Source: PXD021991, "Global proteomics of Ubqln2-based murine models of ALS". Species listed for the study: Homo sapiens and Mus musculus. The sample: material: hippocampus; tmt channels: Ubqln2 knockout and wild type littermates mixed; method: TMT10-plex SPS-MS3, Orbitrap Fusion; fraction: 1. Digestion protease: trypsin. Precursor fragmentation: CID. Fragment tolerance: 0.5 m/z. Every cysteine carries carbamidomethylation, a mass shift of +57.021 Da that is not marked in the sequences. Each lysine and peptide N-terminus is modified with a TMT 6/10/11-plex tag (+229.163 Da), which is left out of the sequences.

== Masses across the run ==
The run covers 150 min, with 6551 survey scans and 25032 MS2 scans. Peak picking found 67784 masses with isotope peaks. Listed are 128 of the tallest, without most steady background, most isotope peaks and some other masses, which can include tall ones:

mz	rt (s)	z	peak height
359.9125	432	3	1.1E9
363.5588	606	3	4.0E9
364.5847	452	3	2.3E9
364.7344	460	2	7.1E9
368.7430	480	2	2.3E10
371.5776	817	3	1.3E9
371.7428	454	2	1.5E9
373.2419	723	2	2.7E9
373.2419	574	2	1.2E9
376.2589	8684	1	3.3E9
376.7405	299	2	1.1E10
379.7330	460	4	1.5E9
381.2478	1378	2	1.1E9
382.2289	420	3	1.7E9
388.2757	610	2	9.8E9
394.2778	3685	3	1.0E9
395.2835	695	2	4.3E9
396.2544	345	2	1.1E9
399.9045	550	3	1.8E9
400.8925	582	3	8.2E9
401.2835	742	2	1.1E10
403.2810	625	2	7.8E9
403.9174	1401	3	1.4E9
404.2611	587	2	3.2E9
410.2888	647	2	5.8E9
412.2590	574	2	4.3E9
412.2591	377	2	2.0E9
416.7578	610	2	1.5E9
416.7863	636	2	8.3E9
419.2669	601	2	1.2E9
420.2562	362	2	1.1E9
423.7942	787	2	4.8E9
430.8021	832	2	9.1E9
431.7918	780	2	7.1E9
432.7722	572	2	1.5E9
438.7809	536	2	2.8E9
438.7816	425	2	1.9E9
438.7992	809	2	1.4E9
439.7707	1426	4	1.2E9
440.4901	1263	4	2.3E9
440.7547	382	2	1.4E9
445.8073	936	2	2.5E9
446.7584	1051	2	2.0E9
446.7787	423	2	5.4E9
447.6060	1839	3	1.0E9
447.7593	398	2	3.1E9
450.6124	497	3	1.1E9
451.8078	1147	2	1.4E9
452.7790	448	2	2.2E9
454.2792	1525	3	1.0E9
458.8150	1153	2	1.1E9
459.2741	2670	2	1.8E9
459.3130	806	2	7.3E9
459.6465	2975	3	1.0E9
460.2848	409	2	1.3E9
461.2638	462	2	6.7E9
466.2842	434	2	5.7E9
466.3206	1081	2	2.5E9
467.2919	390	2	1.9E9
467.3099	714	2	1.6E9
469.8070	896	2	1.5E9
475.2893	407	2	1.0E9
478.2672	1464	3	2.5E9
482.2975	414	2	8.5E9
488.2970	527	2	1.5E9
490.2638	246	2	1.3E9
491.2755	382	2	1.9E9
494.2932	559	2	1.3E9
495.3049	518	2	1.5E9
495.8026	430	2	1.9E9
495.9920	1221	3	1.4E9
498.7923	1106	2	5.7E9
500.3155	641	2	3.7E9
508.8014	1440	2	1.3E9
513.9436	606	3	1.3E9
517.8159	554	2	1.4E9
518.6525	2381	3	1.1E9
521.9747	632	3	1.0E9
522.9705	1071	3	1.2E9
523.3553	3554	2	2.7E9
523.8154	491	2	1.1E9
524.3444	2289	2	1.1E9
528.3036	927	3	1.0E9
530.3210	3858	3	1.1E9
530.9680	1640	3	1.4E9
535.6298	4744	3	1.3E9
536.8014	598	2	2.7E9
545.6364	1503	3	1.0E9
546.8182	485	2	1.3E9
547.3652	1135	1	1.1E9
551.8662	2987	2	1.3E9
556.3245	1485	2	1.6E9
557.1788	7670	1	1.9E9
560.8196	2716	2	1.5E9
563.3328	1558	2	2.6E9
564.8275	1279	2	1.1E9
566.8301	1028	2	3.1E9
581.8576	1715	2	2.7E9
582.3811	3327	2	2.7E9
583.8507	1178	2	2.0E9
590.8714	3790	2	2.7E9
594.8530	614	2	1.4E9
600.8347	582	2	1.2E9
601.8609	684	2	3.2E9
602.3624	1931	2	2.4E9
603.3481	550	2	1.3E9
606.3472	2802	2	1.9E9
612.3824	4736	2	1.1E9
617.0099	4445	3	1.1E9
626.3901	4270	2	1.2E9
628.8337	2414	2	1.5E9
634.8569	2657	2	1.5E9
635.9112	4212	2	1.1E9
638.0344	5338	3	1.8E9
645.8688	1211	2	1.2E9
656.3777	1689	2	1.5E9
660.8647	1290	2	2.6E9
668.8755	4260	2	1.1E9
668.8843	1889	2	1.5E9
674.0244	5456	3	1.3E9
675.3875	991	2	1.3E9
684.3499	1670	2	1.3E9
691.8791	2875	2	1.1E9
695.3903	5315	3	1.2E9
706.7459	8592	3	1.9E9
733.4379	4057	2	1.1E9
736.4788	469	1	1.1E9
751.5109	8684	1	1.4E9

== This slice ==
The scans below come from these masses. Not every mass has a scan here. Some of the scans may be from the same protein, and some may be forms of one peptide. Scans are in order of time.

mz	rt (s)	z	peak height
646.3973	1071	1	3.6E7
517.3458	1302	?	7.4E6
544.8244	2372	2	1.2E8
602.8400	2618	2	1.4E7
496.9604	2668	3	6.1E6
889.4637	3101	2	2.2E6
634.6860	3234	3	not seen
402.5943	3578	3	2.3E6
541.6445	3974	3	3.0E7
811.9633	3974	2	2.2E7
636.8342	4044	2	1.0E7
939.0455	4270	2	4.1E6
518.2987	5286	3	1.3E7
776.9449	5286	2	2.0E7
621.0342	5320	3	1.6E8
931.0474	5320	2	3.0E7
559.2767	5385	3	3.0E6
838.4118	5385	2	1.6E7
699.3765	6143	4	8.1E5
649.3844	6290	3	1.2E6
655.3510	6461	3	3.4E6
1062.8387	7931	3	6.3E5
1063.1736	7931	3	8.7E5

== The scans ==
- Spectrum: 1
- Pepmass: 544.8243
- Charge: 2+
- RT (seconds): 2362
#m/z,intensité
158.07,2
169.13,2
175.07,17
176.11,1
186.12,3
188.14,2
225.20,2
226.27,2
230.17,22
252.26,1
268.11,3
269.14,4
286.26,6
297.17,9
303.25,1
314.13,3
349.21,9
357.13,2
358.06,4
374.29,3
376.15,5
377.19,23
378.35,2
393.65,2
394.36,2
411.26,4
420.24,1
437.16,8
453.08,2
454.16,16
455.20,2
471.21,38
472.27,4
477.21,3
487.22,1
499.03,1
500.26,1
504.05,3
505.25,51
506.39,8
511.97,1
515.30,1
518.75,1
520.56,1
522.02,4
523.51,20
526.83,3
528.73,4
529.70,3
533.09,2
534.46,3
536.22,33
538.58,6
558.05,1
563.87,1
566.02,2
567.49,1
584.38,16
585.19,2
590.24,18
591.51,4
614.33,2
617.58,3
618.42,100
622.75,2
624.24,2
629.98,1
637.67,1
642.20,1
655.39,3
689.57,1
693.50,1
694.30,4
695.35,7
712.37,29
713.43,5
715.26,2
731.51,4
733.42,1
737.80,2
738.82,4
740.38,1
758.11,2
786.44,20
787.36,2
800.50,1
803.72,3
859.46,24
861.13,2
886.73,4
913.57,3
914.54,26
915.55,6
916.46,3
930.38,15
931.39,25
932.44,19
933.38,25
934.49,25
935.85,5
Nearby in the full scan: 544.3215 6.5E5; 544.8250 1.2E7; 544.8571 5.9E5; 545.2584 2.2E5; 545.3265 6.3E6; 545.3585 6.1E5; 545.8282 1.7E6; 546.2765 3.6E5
Possible sequences: {"FQIPAQR": "99%"}
Protein: Phytanoyl-CoA hydroxylase-interacting protein (Phyhip, Q8K0S0)
Explained peaks:
mz,ion
175.07,y1
349.21,a1
374.29,y3
377.19,b1
378.35,b1 iso1
454.16,y4-NH3
455.20,y4-NH3 iso1
471.21,y4
472.27,y4 iso1
477.21,a2
505.25,b2
506.39,b2 iso1
536.22,parent-H2O(2+)
584.38,y5
585.19,y5 iso1
590.24,a3
618.42,b3
695.35,y6-NH3
712.37,y6
713.43,y6 iso1
786.44,b5
787.36,b5 iso1
914.54,b6
915.55,b6 iso1

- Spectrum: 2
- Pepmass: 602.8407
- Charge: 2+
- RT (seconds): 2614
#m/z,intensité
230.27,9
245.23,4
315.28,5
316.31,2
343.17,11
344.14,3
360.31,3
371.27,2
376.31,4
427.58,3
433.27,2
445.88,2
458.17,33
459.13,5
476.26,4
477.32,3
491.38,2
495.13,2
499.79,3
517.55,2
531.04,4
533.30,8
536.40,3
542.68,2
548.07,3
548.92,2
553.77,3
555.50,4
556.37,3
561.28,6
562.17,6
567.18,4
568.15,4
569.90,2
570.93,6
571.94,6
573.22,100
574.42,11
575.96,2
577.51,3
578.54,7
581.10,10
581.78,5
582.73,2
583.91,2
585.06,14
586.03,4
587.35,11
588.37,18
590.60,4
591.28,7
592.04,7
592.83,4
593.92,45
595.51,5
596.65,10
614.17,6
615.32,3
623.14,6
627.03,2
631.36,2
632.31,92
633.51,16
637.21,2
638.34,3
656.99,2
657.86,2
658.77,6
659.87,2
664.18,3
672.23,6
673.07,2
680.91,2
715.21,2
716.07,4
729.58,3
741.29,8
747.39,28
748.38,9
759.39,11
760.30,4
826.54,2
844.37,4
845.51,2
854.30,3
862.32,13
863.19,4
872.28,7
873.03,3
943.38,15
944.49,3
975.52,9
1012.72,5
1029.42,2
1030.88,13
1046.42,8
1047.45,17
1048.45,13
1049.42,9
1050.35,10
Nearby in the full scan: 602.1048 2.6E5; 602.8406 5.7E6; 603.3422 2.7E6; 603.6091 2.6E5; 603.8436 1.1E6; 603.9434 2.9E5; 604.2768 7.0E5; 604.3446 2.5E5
Possible sequences: {"LDDVSLASR": "99%"}
Protein: Prickle-like protein 1 (Prickle1, Q3U5C7)
Explained peaks:
mz,ion
315.28,a1
343.17,b1
458.17,b2
459.13,b2 iso1
533.30,y5
573.22,b3
593.92,parent-H2O(2+)
632.31,y6
633.51,y6 iso1
672.23,b4
673.07,b4 iso1
741.29,b5-H2O
747.39,y7
748.38,y7 iso1
759.39,b5
760.30,b5 iso1
862.32,y8
863.19,y8 iso1
943.38,b7
944.49,b7 iso1

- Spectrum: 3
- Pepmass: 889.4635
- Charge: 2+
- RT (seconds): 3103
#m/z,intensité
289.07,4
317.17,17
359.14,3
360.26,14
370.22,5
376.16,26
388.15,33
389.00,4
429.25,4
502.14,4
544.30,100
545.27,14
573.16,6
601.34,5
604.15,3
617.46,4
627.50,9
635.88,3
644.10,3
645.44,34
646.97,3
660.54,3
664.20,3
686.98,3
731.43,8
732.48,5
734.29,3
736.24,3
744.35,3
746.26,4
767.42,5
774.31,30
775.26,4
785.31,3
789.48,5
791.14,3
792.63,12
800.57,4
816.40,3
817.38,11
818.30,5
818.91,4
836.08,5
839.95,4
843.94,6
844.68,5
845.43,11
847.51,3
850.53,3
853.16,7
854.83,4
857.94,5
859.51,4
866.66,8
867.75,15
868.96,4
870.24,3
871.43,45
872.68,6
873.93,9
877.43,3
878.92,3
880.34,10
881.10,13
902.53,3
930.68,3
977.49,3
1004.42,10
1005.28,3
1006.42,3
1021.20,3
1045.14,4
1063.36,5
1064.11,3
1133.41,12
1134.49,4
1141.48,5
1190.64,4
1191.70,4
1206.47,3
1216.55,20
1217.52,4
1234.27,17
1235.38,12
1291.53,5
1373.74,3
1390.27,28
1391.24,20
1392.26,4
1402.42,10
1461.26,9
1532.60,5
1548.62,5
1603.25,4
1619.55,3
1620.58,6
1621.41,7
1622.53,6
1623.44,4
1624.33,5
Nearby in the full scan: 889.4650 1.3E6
Possible sequences: {"SAPCEDPFTPAK": "99%"}
Protein: Nuclear pore complex protein Nup153 (Nup153, E9Q3G8)
Explained peaks:
mz,ion
289.07,a1
317.17,b1
359.14,y1-NH3
360.26,a2
370.22,b2-H2O
376.16,y1
388.15,b2
389.00,b2 iso1
429.25,y2-H2O
544.30,y3
545.27,y3 iso1
645.44,y4
746.26,a5
774.31,b5
775.26,b5 iso1
792.63,y5
871.43,b6-H2O or y6-H2O
880.34,parent-H2O(2+)
1004.42,y7
1005.28,y7 iso1
1133.41,y8 or b8
1216.55,b9-H2O
1217.52,b9-H2O iso1
1234.27,b9
1235.38,b9 iso1
1402.42,b11

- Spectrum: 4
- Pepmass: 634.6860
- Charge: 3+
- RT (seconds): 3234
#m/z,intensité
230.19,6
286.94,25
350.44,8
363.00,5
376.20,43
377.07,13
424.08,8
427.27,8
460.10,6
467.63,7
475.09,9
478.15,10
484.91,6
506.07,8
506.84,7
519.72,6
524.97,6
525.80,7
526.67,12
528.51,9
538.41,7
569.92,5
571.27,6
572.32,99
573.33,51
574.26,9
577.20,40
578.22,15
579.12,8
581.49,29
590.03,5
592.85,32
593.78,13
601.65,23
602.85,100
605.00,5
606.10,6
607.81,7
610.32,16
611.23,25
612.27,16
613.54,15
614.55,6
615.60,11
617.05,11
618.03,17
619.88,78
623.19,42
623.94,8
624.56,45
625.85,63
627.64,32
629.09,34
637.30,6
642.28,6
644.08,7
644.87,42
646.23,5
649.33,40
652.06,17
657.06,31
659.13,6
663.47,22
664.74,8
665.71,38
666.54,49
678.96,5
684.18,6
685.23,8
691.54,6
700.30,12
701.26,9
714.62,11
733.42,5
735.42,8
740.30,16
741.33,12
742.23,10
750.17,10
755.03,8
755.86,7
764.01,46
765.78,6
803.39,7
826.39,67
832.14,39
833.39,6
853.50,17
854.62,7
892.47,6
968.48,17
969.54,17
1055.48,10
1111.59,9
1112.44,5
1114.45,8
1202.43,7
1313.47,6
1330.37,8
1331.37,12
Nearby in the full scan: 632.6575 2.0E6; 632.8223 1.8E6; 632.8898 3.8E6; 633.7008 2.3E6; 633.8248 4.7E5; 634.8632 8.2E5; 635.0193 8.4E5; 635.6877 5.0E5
Possible sequences: {"GPAGVELN(+0.98)SM(+15.99)QPVK": "98%"}
Protein: Solute carrier family 2, facilitated glucose transporter member 3 (Slc2a3, P32037)
Explained peaks:
mz,ion
286.94,b1 or y3(2+)
376.20,y1
377.07,y1 iso1
467.63,y6(2+)
475.09,y2
484.91,b8(2+)
528.51,b9(2+)
572.32,y3
592.85,b10-H2O(2+)
601.65,b10(2+)
611.23,b5
646.23,y9(2+)
657.06,b11-H2O(2+)
665.71,b11(2+)
700.30,y4
714.62,b12(2+)
740.30,b6
764.01,b13(2+)
853.50,b7
854.62,b7 iso1
968.48,b8
1055.48,b9
1202.43,b10
1330.37,b11

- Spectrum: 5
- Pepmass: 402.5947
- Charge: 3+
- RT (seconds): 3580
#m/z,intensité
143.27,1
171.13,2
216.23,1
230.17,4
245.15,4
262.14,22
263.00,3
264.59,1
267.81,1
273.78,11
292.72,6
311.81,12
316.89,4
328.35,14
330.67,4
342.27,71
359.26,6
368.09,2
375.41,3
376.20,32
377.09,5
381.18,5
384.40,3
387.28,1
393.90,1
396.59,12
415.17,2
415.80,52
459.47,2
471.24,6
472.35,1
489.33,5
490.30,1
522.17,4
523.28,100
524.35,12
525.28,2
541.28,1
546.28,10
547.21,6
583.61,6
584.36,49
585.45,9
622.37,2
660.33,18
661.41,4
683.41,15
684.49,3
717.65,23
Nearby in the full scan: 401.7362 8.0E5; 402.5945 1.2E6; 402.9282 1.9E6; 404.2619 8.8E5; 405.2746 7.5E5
Possible sequences: {"M(+15.99)IGLGLK": "99%"}
Protein: Lysine-specific demethylase 5D (Kdm5d, Q62240)
Explained peaks:
mz,ion
245.15,y2(2+)
273.78,y3(2+)
376.20,y1
396.59,parent-H2O(3+)
471.24,y2-H2O
472.35,y2-H2O iso1
489.33,y2
546.28,y3
660.33,b4
661.41,b4 iso1

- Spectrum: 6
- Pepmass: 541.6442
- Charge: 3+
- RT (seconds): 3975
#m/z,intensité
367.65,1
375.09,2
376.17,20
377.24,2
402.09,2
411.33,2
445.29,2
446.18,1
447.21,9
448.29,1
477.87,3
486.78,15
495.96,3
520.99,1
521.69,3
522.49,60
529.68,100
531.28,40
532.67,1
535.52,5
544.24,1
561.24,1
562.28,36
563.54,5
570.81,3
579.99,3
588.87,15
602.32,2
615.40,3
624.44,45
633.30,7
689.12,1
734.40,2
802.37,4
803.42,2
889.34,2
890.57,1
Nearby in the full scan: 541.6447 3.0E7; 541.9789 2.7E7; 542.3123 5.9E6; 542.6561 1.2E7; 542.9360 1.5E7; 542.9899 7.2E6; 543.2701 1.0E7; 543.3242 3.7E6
Possible sequences: {"QLMSLSTADAK": "99%"}
Protein: Phytanoyl-CoA hydroxylase-interacting protein (Phyhip, Q8K0S0)
Explained peaks:
mz,ion
376.17,y1
377.24,y1 iso1
445.29,b6(2+)
447.21,y2
448.29,y2 iso1
486.78,b7-H2O(2+)
522.49,b8-H2O(2+)
531.28,b8(2+)
562.28,y3
588.87,b9(2+)
602.32,b3
624.44,b10(2+)
802.37,b5
803.42,b5 iso1
889.34,b6

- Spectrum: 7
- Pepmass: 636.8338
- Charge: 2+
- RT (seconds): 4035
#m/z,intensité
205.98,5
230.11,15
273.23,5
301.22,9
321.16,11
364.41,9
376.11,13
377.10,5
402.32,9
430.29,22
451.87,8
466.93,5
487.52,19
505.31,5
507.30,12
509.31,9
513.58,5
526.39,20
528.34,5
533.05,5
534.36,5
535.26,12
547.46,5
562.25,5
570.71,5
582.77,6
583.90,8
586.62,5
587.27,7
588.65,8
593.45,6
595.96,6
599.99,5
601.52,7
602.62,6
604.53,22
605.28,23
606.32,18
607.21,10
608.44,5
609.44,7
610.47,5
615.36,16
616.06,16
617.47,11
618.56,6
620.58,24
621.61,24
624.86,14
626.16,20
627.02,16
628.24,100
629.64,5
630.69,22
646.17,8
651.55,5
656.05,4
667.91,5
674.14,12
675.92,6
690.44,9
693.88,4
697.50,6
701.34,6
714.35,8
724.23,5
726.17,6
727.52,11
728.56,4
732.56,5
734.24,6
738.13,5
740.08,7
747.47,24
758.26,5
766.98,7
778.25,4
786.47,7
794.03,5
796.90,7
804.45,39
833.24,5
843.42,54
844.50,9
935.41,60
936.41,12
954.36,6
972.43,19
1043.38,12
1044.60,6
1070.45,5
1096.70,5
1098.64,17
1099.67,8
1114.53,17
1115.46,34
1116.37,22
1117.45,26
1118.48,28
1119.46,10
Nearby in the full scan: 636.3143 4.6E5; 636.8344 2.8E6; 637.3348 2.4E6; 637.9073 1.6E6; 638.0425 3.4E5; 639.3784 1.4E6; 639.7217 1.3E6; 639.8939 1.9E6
Possible sequences: {"AEGFLGMYR": "99%"}
Protein: Mitochondrial glutamate carrier 2 (Slc25a18, Q9DB41)
Explained peaks:
mz,ion
273.23,a1
301.22,b1
321.16,y2-NH3
402.32,a2
430.29,b2
509.31,y4-NH3
526.39,y4
628.24,parent-H2O(2+)
747.47,b5
804.45,b6
843.42,y7
844.50,y7 iso1
935.41,b7
936.41,b7 iso1
972.43,y8
1098.64,b8
1099.67,b8 iso1

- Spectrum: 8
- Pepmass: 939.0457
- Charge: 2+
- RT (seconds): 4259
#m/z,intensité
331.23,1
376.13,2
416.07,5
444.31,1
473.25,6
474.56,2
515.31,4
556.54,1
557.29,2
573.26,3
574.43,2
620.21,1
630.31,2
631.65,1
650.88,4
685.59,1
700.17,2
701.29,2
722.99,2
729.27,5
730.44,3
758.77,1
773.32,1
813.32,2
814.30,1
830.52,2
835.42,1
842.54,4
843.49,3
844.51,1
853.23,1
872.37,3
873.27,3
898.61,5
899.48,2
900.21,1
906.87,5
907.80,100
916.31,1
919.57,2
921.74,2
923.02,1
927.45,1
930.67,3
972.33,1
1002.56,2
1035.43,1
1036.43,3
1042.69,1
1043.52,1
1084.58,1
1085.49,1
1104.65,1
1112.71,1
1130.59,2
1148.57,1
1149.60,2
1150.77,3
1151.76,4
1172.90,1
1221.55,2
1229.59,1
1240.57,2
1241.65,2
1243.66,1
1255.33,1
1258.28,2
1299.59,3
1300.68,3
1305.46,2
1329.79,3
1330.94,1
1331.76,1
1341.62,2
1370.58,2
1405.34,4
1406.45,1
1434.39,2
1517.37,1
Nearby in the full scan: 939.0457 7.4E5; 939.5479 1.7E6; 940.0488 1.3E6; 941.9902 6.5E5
Possible sequences: {"TIEGVIVTSQM(+15.99)PK": "90%"}
Protein: AP-3 complex subunit mu-2 (Ap3m2, Q8R2R9)
Explained peaks:
mz,ion
376.13,y1
416.07,a2
473.25,y2
573.26,b3
701.29,a5
729.27,b5
842.54,b6
1130.59,y8-H2O
1240.57,b10-NH3
1241.65,b10-NH3 iso1

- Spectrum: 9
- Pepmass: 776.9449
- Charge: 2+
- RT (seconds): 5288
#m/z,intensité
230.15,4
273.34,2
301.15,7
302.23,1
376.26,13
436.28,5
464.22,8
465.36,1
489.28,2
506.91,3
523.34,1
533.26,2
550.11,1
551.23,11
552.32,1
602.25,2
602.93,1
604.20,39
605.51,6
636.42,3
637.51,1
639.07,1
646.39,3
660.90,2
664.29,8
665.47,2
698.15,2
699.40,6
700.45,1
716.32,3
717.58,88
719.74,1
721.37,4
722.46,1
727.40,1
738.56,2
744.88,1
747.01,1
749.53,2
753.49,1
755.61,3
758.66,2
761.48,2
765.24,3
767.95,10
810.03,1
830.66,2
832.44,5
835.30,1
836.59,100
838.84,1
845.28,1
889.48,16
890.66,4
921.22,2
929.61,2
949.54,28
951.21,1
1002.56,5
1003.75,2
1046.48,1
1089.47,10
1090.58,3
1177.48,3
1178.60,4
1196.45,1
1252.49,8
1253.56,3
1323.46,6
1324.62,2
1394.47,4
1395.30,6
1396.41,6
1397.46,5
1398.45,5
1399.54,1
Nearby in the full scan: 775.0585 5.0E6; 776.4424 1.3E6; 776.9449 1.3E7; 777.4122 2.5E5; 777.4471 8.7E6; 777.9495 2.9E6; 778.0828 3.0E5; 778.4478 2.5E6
Possible sequences: {"AYSLGDLPMK": "99%"}
Protein: G protein-activated inward rectifier potassium channel 1 (Kcnj3, P63250)
Explained peaks:
mz,ion
301.15,b1
376.26,y1
436.28,a2
464.22,b2
465.36,b2 iso1
551.23,b3
552.32,b3 iso1
604.20,y3
636.42,a4
646.39,b4-H2O
664.29,b4
665.47,b4 iso1
699.40,y4-H2O
717.58,y4
721.37,b5
722.46,b5 iso1
767.95,parent-H2O(2+)
832.44,y5
836.59,b6
889.48,y6
890.66,y6 iso1
949.54,b7
1002.56,y7
1003.75,y7 iso1
1089.47,y8
1090.58,y8 iso1
1177.48,b9
1252.49,y9
1253.56,y9 iso1

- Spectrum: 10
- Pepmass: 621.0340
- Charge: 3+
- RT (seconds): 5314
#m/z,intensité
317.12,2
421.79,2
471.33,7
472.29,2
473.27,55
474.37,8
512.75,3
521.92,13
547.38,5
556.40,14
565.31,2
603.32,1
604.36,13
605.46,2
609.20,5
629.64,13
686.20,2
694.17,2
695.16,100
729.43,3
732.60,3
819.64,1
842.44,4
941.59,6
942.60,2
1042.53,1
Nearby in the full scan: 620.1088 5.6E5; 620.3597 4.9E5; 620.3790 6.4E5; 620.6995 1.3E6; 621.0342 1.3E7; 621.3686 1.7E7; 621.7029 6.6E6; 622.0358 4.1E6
Compared with scan 8, the neutral mass is about 16.00 Da lighter. The peaks in common include scan 8's b5, b6 and y2.
Possible sequences: {"TIEGVIVTSQMPK": "99%"}
Protein: AP-3 complex subunit mu-2 (Ap3m2, Q8R2R9)
Explained peaks:
mz,ion
421.79,b6(2+)
471.33,b7(2+)
473.27,y2
474.37,y2 iso1
512.75,b8-H2O(2+)
521.92,b8(2+)
556.40,b9-H2O(2+)
565.31,b9(2+)
604.36,y3
605.46,y3 iso1
629.64,b10(2+)
695.16,b11(2+)
729.43,b5
732.60,y4
842.44,b6
941.59,b7
942.60,b7 iso1
1042.53,b8

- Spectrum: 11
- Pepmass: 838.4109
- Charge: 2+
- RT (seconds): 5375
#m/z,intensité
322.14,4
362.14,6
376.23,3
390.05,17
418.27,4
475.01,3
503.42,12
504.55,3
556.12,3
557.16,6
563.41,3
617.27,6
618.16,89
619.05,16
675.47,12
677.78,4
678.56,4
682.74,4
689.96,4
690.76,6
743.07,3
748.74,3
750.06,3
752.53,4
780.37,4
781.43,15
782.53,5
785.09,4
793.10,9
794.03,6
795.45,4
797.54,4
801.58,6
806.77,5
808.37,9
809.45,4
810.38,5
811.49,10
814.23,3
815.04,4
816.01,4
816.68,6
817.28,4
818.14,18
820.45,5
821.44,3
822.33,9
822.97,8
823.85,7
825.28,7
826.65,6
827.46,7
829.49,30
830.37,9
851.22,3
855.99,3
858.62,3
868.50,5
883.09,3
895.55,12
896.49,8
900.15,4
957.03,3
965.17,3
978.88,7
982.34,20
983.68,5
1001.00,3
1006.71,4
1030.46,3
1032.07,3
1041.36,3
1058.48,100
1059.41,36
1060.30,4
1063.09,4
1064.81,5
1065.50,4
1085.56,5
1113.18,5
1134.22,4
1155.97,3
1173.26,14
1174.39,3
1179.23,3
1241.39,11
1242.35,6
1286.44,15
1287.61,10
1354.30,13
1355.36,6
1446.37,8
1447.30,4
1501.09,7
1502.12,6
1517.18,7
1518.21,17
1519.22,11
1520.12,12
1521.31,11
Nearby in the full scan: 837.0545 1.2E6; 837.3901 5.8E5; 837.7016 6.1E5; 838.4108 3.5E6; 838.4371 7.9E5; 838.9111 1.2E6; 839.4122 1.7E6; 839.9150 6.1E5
Possible sequences: {"CLDYSNMQLFR": "99%"}
Protein: NADH dehydrogenase [ubiquinone] 1 alpha subcomplex subunit 8 (Ndufa8, Q9DCJ5)
Explained peaks:
mz,ion
322.14,y2
362.14,a1
390.05,b1
503.42,b2
504.55,b2 iso1
618.16,b3
619.05,b3 iso1
781.43,b4
782.53,b4 iso1
808.37,y6
809.45,y6 iso1
829.49,parent-H2O(2+)
895.55,y7
896.49,y7 iso1
982.34,b6
1041.36,y8-NH3
1058.48,y8
1059.41,y8 iso1
1173.26,y9
1174.39,y9 iso1
1241.39,b8
1242.35,b8 iso1
1286.44,y10
1287.61,y10 iso1
1354.30,b9
1355.36,b9 iso1

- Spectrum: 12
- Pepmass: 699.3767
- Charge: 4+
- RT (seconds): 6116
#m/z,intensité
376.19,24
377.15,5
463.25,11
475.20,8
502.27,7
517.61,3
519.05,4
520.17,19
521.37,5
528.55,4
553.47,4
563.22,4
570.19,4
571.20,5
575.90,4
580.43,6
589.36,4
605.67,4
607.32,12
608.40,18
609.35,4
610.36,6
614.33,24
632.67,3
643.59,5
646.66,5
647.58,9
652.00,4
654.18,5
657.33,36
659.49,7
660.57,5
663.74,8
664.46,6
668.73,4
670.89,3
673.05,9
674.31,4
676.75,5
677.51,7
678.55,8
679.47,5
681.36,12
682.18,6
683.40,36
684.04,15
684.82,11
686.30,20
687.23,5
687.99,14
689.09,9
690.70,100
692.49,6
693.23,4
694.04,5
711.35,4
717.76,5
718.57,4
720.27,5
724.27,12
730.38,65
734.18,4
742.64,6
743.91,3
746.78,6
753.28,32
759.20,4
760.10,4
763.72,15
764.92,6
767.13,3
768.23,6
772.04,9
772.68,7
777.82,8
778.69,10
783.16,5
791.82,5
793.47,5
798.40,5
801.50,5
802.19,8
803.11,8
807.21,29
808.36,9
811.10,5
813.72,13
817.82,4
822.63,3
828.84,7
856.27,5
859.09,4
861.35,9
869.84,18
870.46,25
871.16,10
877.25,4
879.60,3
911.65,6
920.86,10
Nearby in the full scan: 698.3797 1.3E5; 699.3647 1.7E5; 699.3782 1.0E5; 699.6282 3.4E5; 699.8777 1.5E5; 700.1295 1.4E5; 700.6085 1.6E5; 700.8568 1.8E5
Possible sequences: {"TVCTIAAHEGTLAAITFNSSGSK": "99%"}
Protein: WD repeat domain phosphoinositide-interacting protein 1 (Wipi1, Q8R3E3)
Explained peaks:
mz,ion
376.19,y1
377.15,y1 iso1
463.25,y2
520.17,y3
607.32,y4
686.30,b11(2+)
763.72,y13(2+)
777.82,b13(2+)
813.72,b14(2+)
870.46,b15(2+)
920.86,b16(2+)

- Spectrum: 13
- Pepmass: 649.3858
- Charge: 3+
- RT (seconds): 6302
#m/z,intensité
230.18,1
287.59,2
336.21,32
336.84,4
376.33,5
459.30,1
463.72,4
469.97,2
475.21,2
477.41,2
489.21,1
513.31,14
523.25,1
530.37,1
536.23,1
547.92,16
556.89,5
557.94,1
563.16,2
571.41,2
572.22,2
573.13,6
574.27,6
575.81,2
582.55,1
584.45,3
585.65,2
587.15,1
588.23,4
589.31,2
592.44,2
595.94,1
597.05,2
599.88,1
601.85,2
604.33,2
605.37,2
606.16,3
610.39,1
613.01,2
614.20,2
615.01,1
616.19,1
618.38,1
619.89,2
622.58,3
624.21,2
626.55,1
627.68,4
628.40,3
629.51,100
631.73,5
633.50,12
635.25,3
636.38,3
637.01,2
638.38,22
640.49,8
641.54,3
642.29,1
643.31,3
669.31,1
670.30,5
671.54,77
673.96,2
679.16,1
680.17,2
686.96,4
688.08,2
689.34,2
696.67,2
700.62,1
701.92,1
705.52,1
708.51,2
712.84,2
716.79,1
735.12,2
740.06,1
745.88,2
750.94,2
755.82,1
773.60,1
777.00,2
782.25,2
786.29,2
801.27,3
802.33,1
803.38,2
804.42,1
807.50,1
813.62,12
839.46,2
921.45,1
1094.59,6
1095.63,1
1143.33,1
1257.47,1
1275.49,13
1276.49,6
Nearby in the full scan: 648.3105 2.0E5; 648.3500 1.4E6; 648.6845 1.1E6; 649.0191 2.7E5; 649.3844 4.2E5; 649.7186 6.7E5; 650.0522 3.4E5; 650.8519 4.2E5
Possible sequences: {"DQLNIIVSYPPTK": "99%"}
Protein: Phosphatidylinositol 3-kinase catalytic subunit type 3 (Pik3c3, Q6PF93)
Explained peaks:
mz,ion
336.21,y4(2+)
376.33,y1
477.41,y2
513.31,b7(2+)
547.92,b8-H2O(2+)
556.89,b8(2+)
574.27,y3
629.51,b9-H2O(2+)
638.38,b9(2+)
671.54,y4
686.96,b10(2+)
813.62,b5
1094.59,b8-H2O
1095.63,b8-H2O iso1
1275.49,b9
1276.49,b9 iso1

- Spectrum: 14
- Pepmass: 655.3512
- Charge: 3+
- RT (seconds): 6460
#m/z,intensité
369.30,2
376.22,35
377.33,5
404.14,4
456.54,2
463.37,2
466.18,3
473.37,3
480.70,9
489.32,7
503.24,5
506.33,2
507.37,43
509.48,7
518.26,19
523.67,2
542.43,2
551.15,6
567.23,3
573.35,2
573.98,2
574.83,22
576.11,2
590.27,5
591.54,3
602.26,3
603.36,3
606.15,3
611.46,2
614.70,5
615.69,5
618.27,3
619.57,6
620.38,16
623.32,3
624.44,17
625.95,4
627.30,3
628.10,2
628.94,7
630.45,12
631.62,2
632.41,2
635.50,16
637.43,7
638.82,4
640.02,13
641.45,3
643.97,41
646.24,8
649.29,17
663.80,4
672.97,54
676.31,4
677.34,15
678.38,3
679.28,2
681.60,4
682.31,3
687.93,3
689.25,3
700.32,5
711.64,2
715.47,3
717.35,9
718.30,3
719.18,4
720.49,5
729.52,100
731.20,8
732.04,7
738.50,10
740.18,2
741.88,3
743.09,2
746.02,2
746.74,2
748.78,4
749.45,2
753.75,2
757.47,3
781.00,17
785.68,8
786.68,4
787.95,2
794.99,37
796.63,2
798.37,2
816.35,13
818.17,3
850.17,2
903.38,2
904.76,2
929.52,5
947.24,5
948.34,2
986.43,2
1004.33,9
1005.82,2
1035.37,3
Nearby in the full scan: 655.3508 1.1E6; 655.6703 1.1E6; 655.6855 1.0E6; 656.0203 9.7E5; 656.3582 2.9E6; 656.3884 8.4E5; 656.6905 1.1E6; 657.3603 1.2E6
Possible sequences: {"QLM(+15.99)AEEGPWGLMK": "99%"}
Protein: Solute carrier family 25 member 44 (Slc25a44, Q8BGF9)
Explained peaks:
mz,ion
376.22,y1
377.33,y1 iso1
480.70,y6(2+)
507.37,y2
590.27,a3
618.27,b3
620.38,y3
635.50,b9-H2O(2+)
643.97,b9(2+)
649.29,parent-H2O(3+)
672.97,b10(2+)
677.34,y4
678.38,y4 iso1
689.25,b4
729.52,b11(2+)
738.50,y11-H2O(2+)
794.99,b12(2+)
1004.33,b7

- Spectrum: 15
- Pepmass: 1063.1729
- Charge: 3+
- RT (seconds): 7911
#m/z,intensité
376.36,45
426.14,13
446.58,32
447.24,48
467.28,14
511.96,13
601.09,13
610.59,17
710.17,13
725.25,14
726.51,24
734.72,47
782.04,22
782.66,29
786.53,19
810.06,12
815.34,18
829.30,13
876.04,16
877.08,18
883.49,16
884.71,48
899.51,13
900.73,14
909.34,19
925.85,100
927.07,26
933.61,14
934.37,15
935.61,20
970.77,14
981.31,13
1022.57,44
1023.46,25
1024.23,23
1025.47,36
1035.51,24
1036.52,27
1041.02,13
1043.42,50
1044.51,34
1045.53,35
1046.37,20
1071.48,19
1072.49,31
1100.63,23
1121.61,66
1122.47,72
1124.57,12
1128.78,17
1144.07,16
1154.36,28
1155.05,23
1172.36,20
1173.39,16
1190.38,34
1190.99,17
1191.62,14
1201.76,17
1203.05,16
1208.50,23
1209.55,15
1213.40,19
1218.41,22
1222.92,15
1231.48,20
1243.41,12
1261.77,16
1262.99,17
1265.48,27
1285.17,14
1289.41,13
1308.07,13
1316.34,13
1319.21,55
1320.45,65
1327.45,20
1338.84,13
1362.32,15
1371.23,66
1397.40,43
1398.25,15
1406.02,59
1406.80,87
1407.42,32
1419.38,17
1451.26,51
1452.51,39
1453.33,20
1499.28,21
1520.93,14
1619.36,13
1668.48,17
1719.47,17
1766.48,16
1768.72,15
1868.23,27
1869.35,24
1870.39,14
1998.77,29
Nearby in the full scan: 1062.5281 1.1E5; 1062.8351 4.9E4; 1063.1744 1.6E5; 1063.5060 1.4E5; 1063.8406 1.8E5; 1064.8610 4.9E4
Possible sequences: {"QSDGEYLVSGWSETVEFCTGDYAK via the M+1 peak": "99%"}
Protein: Phytanoyl-CoA hydroxylase-interacting protein (Phyhip, Q8K0S0)
Explained peaks:
mz,ion
376.36,y1
447.24,y2
725.25,y4
876.04,b14-H2O(2+)
883.49,y6
884.71,b14(2+)
909.34,b6
934.37,b15(2+)
1022.57,b7
1023.46,b7 iso1
1043.42,y7
1044.51,y7 iso1
1072.49,b17(2+)
1121.61,b8
1190.38,y8
1203.05,b19(2+)
1208.50,b9
1209.55,b9 iso1
1231.48,b20(2+)
1265.48,b10
1289.41,b21(2+)
1406.02,b23(2+)
1768.72,b14

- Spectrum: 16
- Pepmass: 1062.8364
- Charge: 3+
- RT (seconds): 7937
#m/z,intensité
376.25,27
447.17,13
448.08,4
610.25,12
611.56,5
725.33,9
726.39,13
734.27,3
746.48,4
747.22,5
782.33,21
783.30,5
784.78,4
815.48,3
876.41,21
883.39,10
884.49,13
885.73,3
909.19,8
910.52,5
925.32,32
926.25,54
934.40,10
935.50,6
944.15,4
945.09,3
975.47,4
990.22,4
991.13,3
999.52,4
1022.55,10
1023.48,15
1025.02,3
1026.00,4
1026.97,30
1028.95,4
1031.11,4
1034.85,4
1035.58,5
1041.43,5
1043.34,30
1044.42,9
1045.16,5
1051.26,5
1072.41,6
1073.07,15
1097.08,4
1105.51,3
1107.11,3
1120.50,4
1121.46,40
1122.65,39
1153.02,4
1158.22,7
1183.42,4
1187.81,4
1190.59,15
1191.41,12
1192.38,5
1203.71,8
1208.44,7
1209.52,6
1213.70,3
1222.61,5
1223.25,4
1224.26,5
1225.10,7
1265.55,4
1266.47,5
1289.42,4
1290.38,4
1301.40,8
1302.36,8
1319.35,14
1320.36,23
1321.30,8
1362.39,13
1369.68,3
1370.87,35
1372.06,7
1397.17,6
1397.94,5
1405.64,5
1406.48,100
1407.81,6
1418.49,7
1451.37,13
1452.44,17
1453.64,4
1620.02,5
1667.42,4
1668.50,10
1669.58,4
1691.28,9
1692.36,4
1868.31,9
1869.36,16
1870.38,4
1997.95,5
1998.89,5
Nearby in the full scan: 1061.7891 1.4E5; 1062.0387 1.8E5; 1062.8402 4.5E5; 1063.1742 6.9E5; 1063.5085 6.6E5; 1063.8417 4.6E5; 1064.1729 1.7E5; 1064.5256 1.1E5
Possible sequences: {"QSDGEYLVSGWSETVEFCTGDYAK": "99%"}
Protein: Phytanoyl-CoA hydroxylase-interacting protein (Phyhip, Q8K0S0)
Explained peaks:
mz,ion
376.25,y1
447.17,y2
448.08,y2 iso1
610.25,y3
725.33,y4
726.39,b11(2+)
782.33,y5
783.30,y5 iso1
883.39,y6
909.19,b6
925.32,b15-H2O(2+)
934.40,b15(2+)
1022.55,b7
1043.34,y7
1044.42,y7 iso1
1072.41,b17(2+)
1121.46,b8
1190.59,y8
1208.44,b9
1209.52,b9 iso1
1265.55,b10
1301.40,y9-H2O
1302.36,y9-H2O iso1
1319.35,y9
1370.87,b22(2+)
1406.48,b23(2+)
1418.49,y10

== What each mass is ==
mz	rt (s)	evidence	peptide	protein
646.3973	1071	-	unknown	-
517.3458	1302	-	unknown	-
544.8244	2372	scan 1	FQIPAQR	Phyhip
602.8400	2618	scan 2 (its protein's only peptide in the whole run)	LDDVSLASR	Prickle1 (rests on one peptide)
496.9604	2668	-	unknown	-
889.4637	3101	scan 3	SAPCEDPFTPAK	Nup153
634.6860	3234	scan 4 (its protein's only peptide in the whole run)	GPAGVELN(+0.98)SM(+15.99)QPVK	Slc2a3 (rests on one peptide)
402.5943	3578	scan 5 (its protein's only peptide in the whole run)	M(+15.99)IGLGLK	Kdm5d (rests on one peptide)
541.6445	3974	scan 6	QLMSLSTADAK	Phyhip
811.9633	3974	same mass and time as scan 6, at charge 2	QLMSLSTADAK	Phyhip
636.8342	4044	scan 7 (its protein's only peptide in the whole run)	AEGFLGMYR	Slc25a18 (rests on one peptide)
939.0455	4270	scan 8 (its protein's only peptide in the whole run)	TIEGVIVTSQM(+15.99)PK	Ap3m2 (rests on one peptide)
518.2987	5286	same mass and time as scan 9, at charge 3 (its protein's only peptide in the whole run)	AYSLGDLPMK	Kcnj3 (rests on one peptide)
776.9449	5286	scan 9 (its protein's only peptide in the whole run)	AYSLGDLPMK	Kcnj3 (rests on one peptide)
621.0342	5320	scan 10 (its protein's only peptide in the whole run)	TIEGVIVTSQMPK	Ap3m2 (rests on one peptide)
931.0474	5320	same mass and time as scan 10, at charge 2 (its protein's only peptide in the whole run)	TIEGVIVTSQMPK	Ap3m2 (rests on one peptide)
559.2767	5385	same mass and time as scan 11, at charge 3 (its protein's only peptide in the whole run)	CLDYSNMQLFR	Ndufa8 (rests on one peptide)
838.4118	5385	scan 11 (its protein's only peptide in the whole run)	CLDYSNMQLFR	Ndufa8 (rests on one peptide)
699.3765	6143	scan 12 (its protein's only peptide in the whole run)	TVCTIAAHEGTLAAITFNSSGSK	Wipi1 (rests on one peptide)
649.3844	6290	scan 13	DQLNIIVSYPPTK	Pik3c3
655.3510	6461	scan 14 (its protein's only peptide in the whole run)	QLM(+15.99)AEEGPWGLMK	Slc25a44 (rests on one peptide)
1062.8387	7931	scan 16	QSDGEYLVSGWSETVEFCTGDYAK	Phyhip
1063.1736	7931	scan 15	QSDGEYLVSGWSETVEFCTGDYAK via the M+1 peak	Phyhip

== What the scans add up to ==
- Scans 1, 6, 15 and 16: 3 peptides of Phytanoyl-CoA hydroxylase-interacting protein (Phyhip, Q8K0S0). These scans cover residues 94-117, 206-212 and 306-316 of its 330 residues.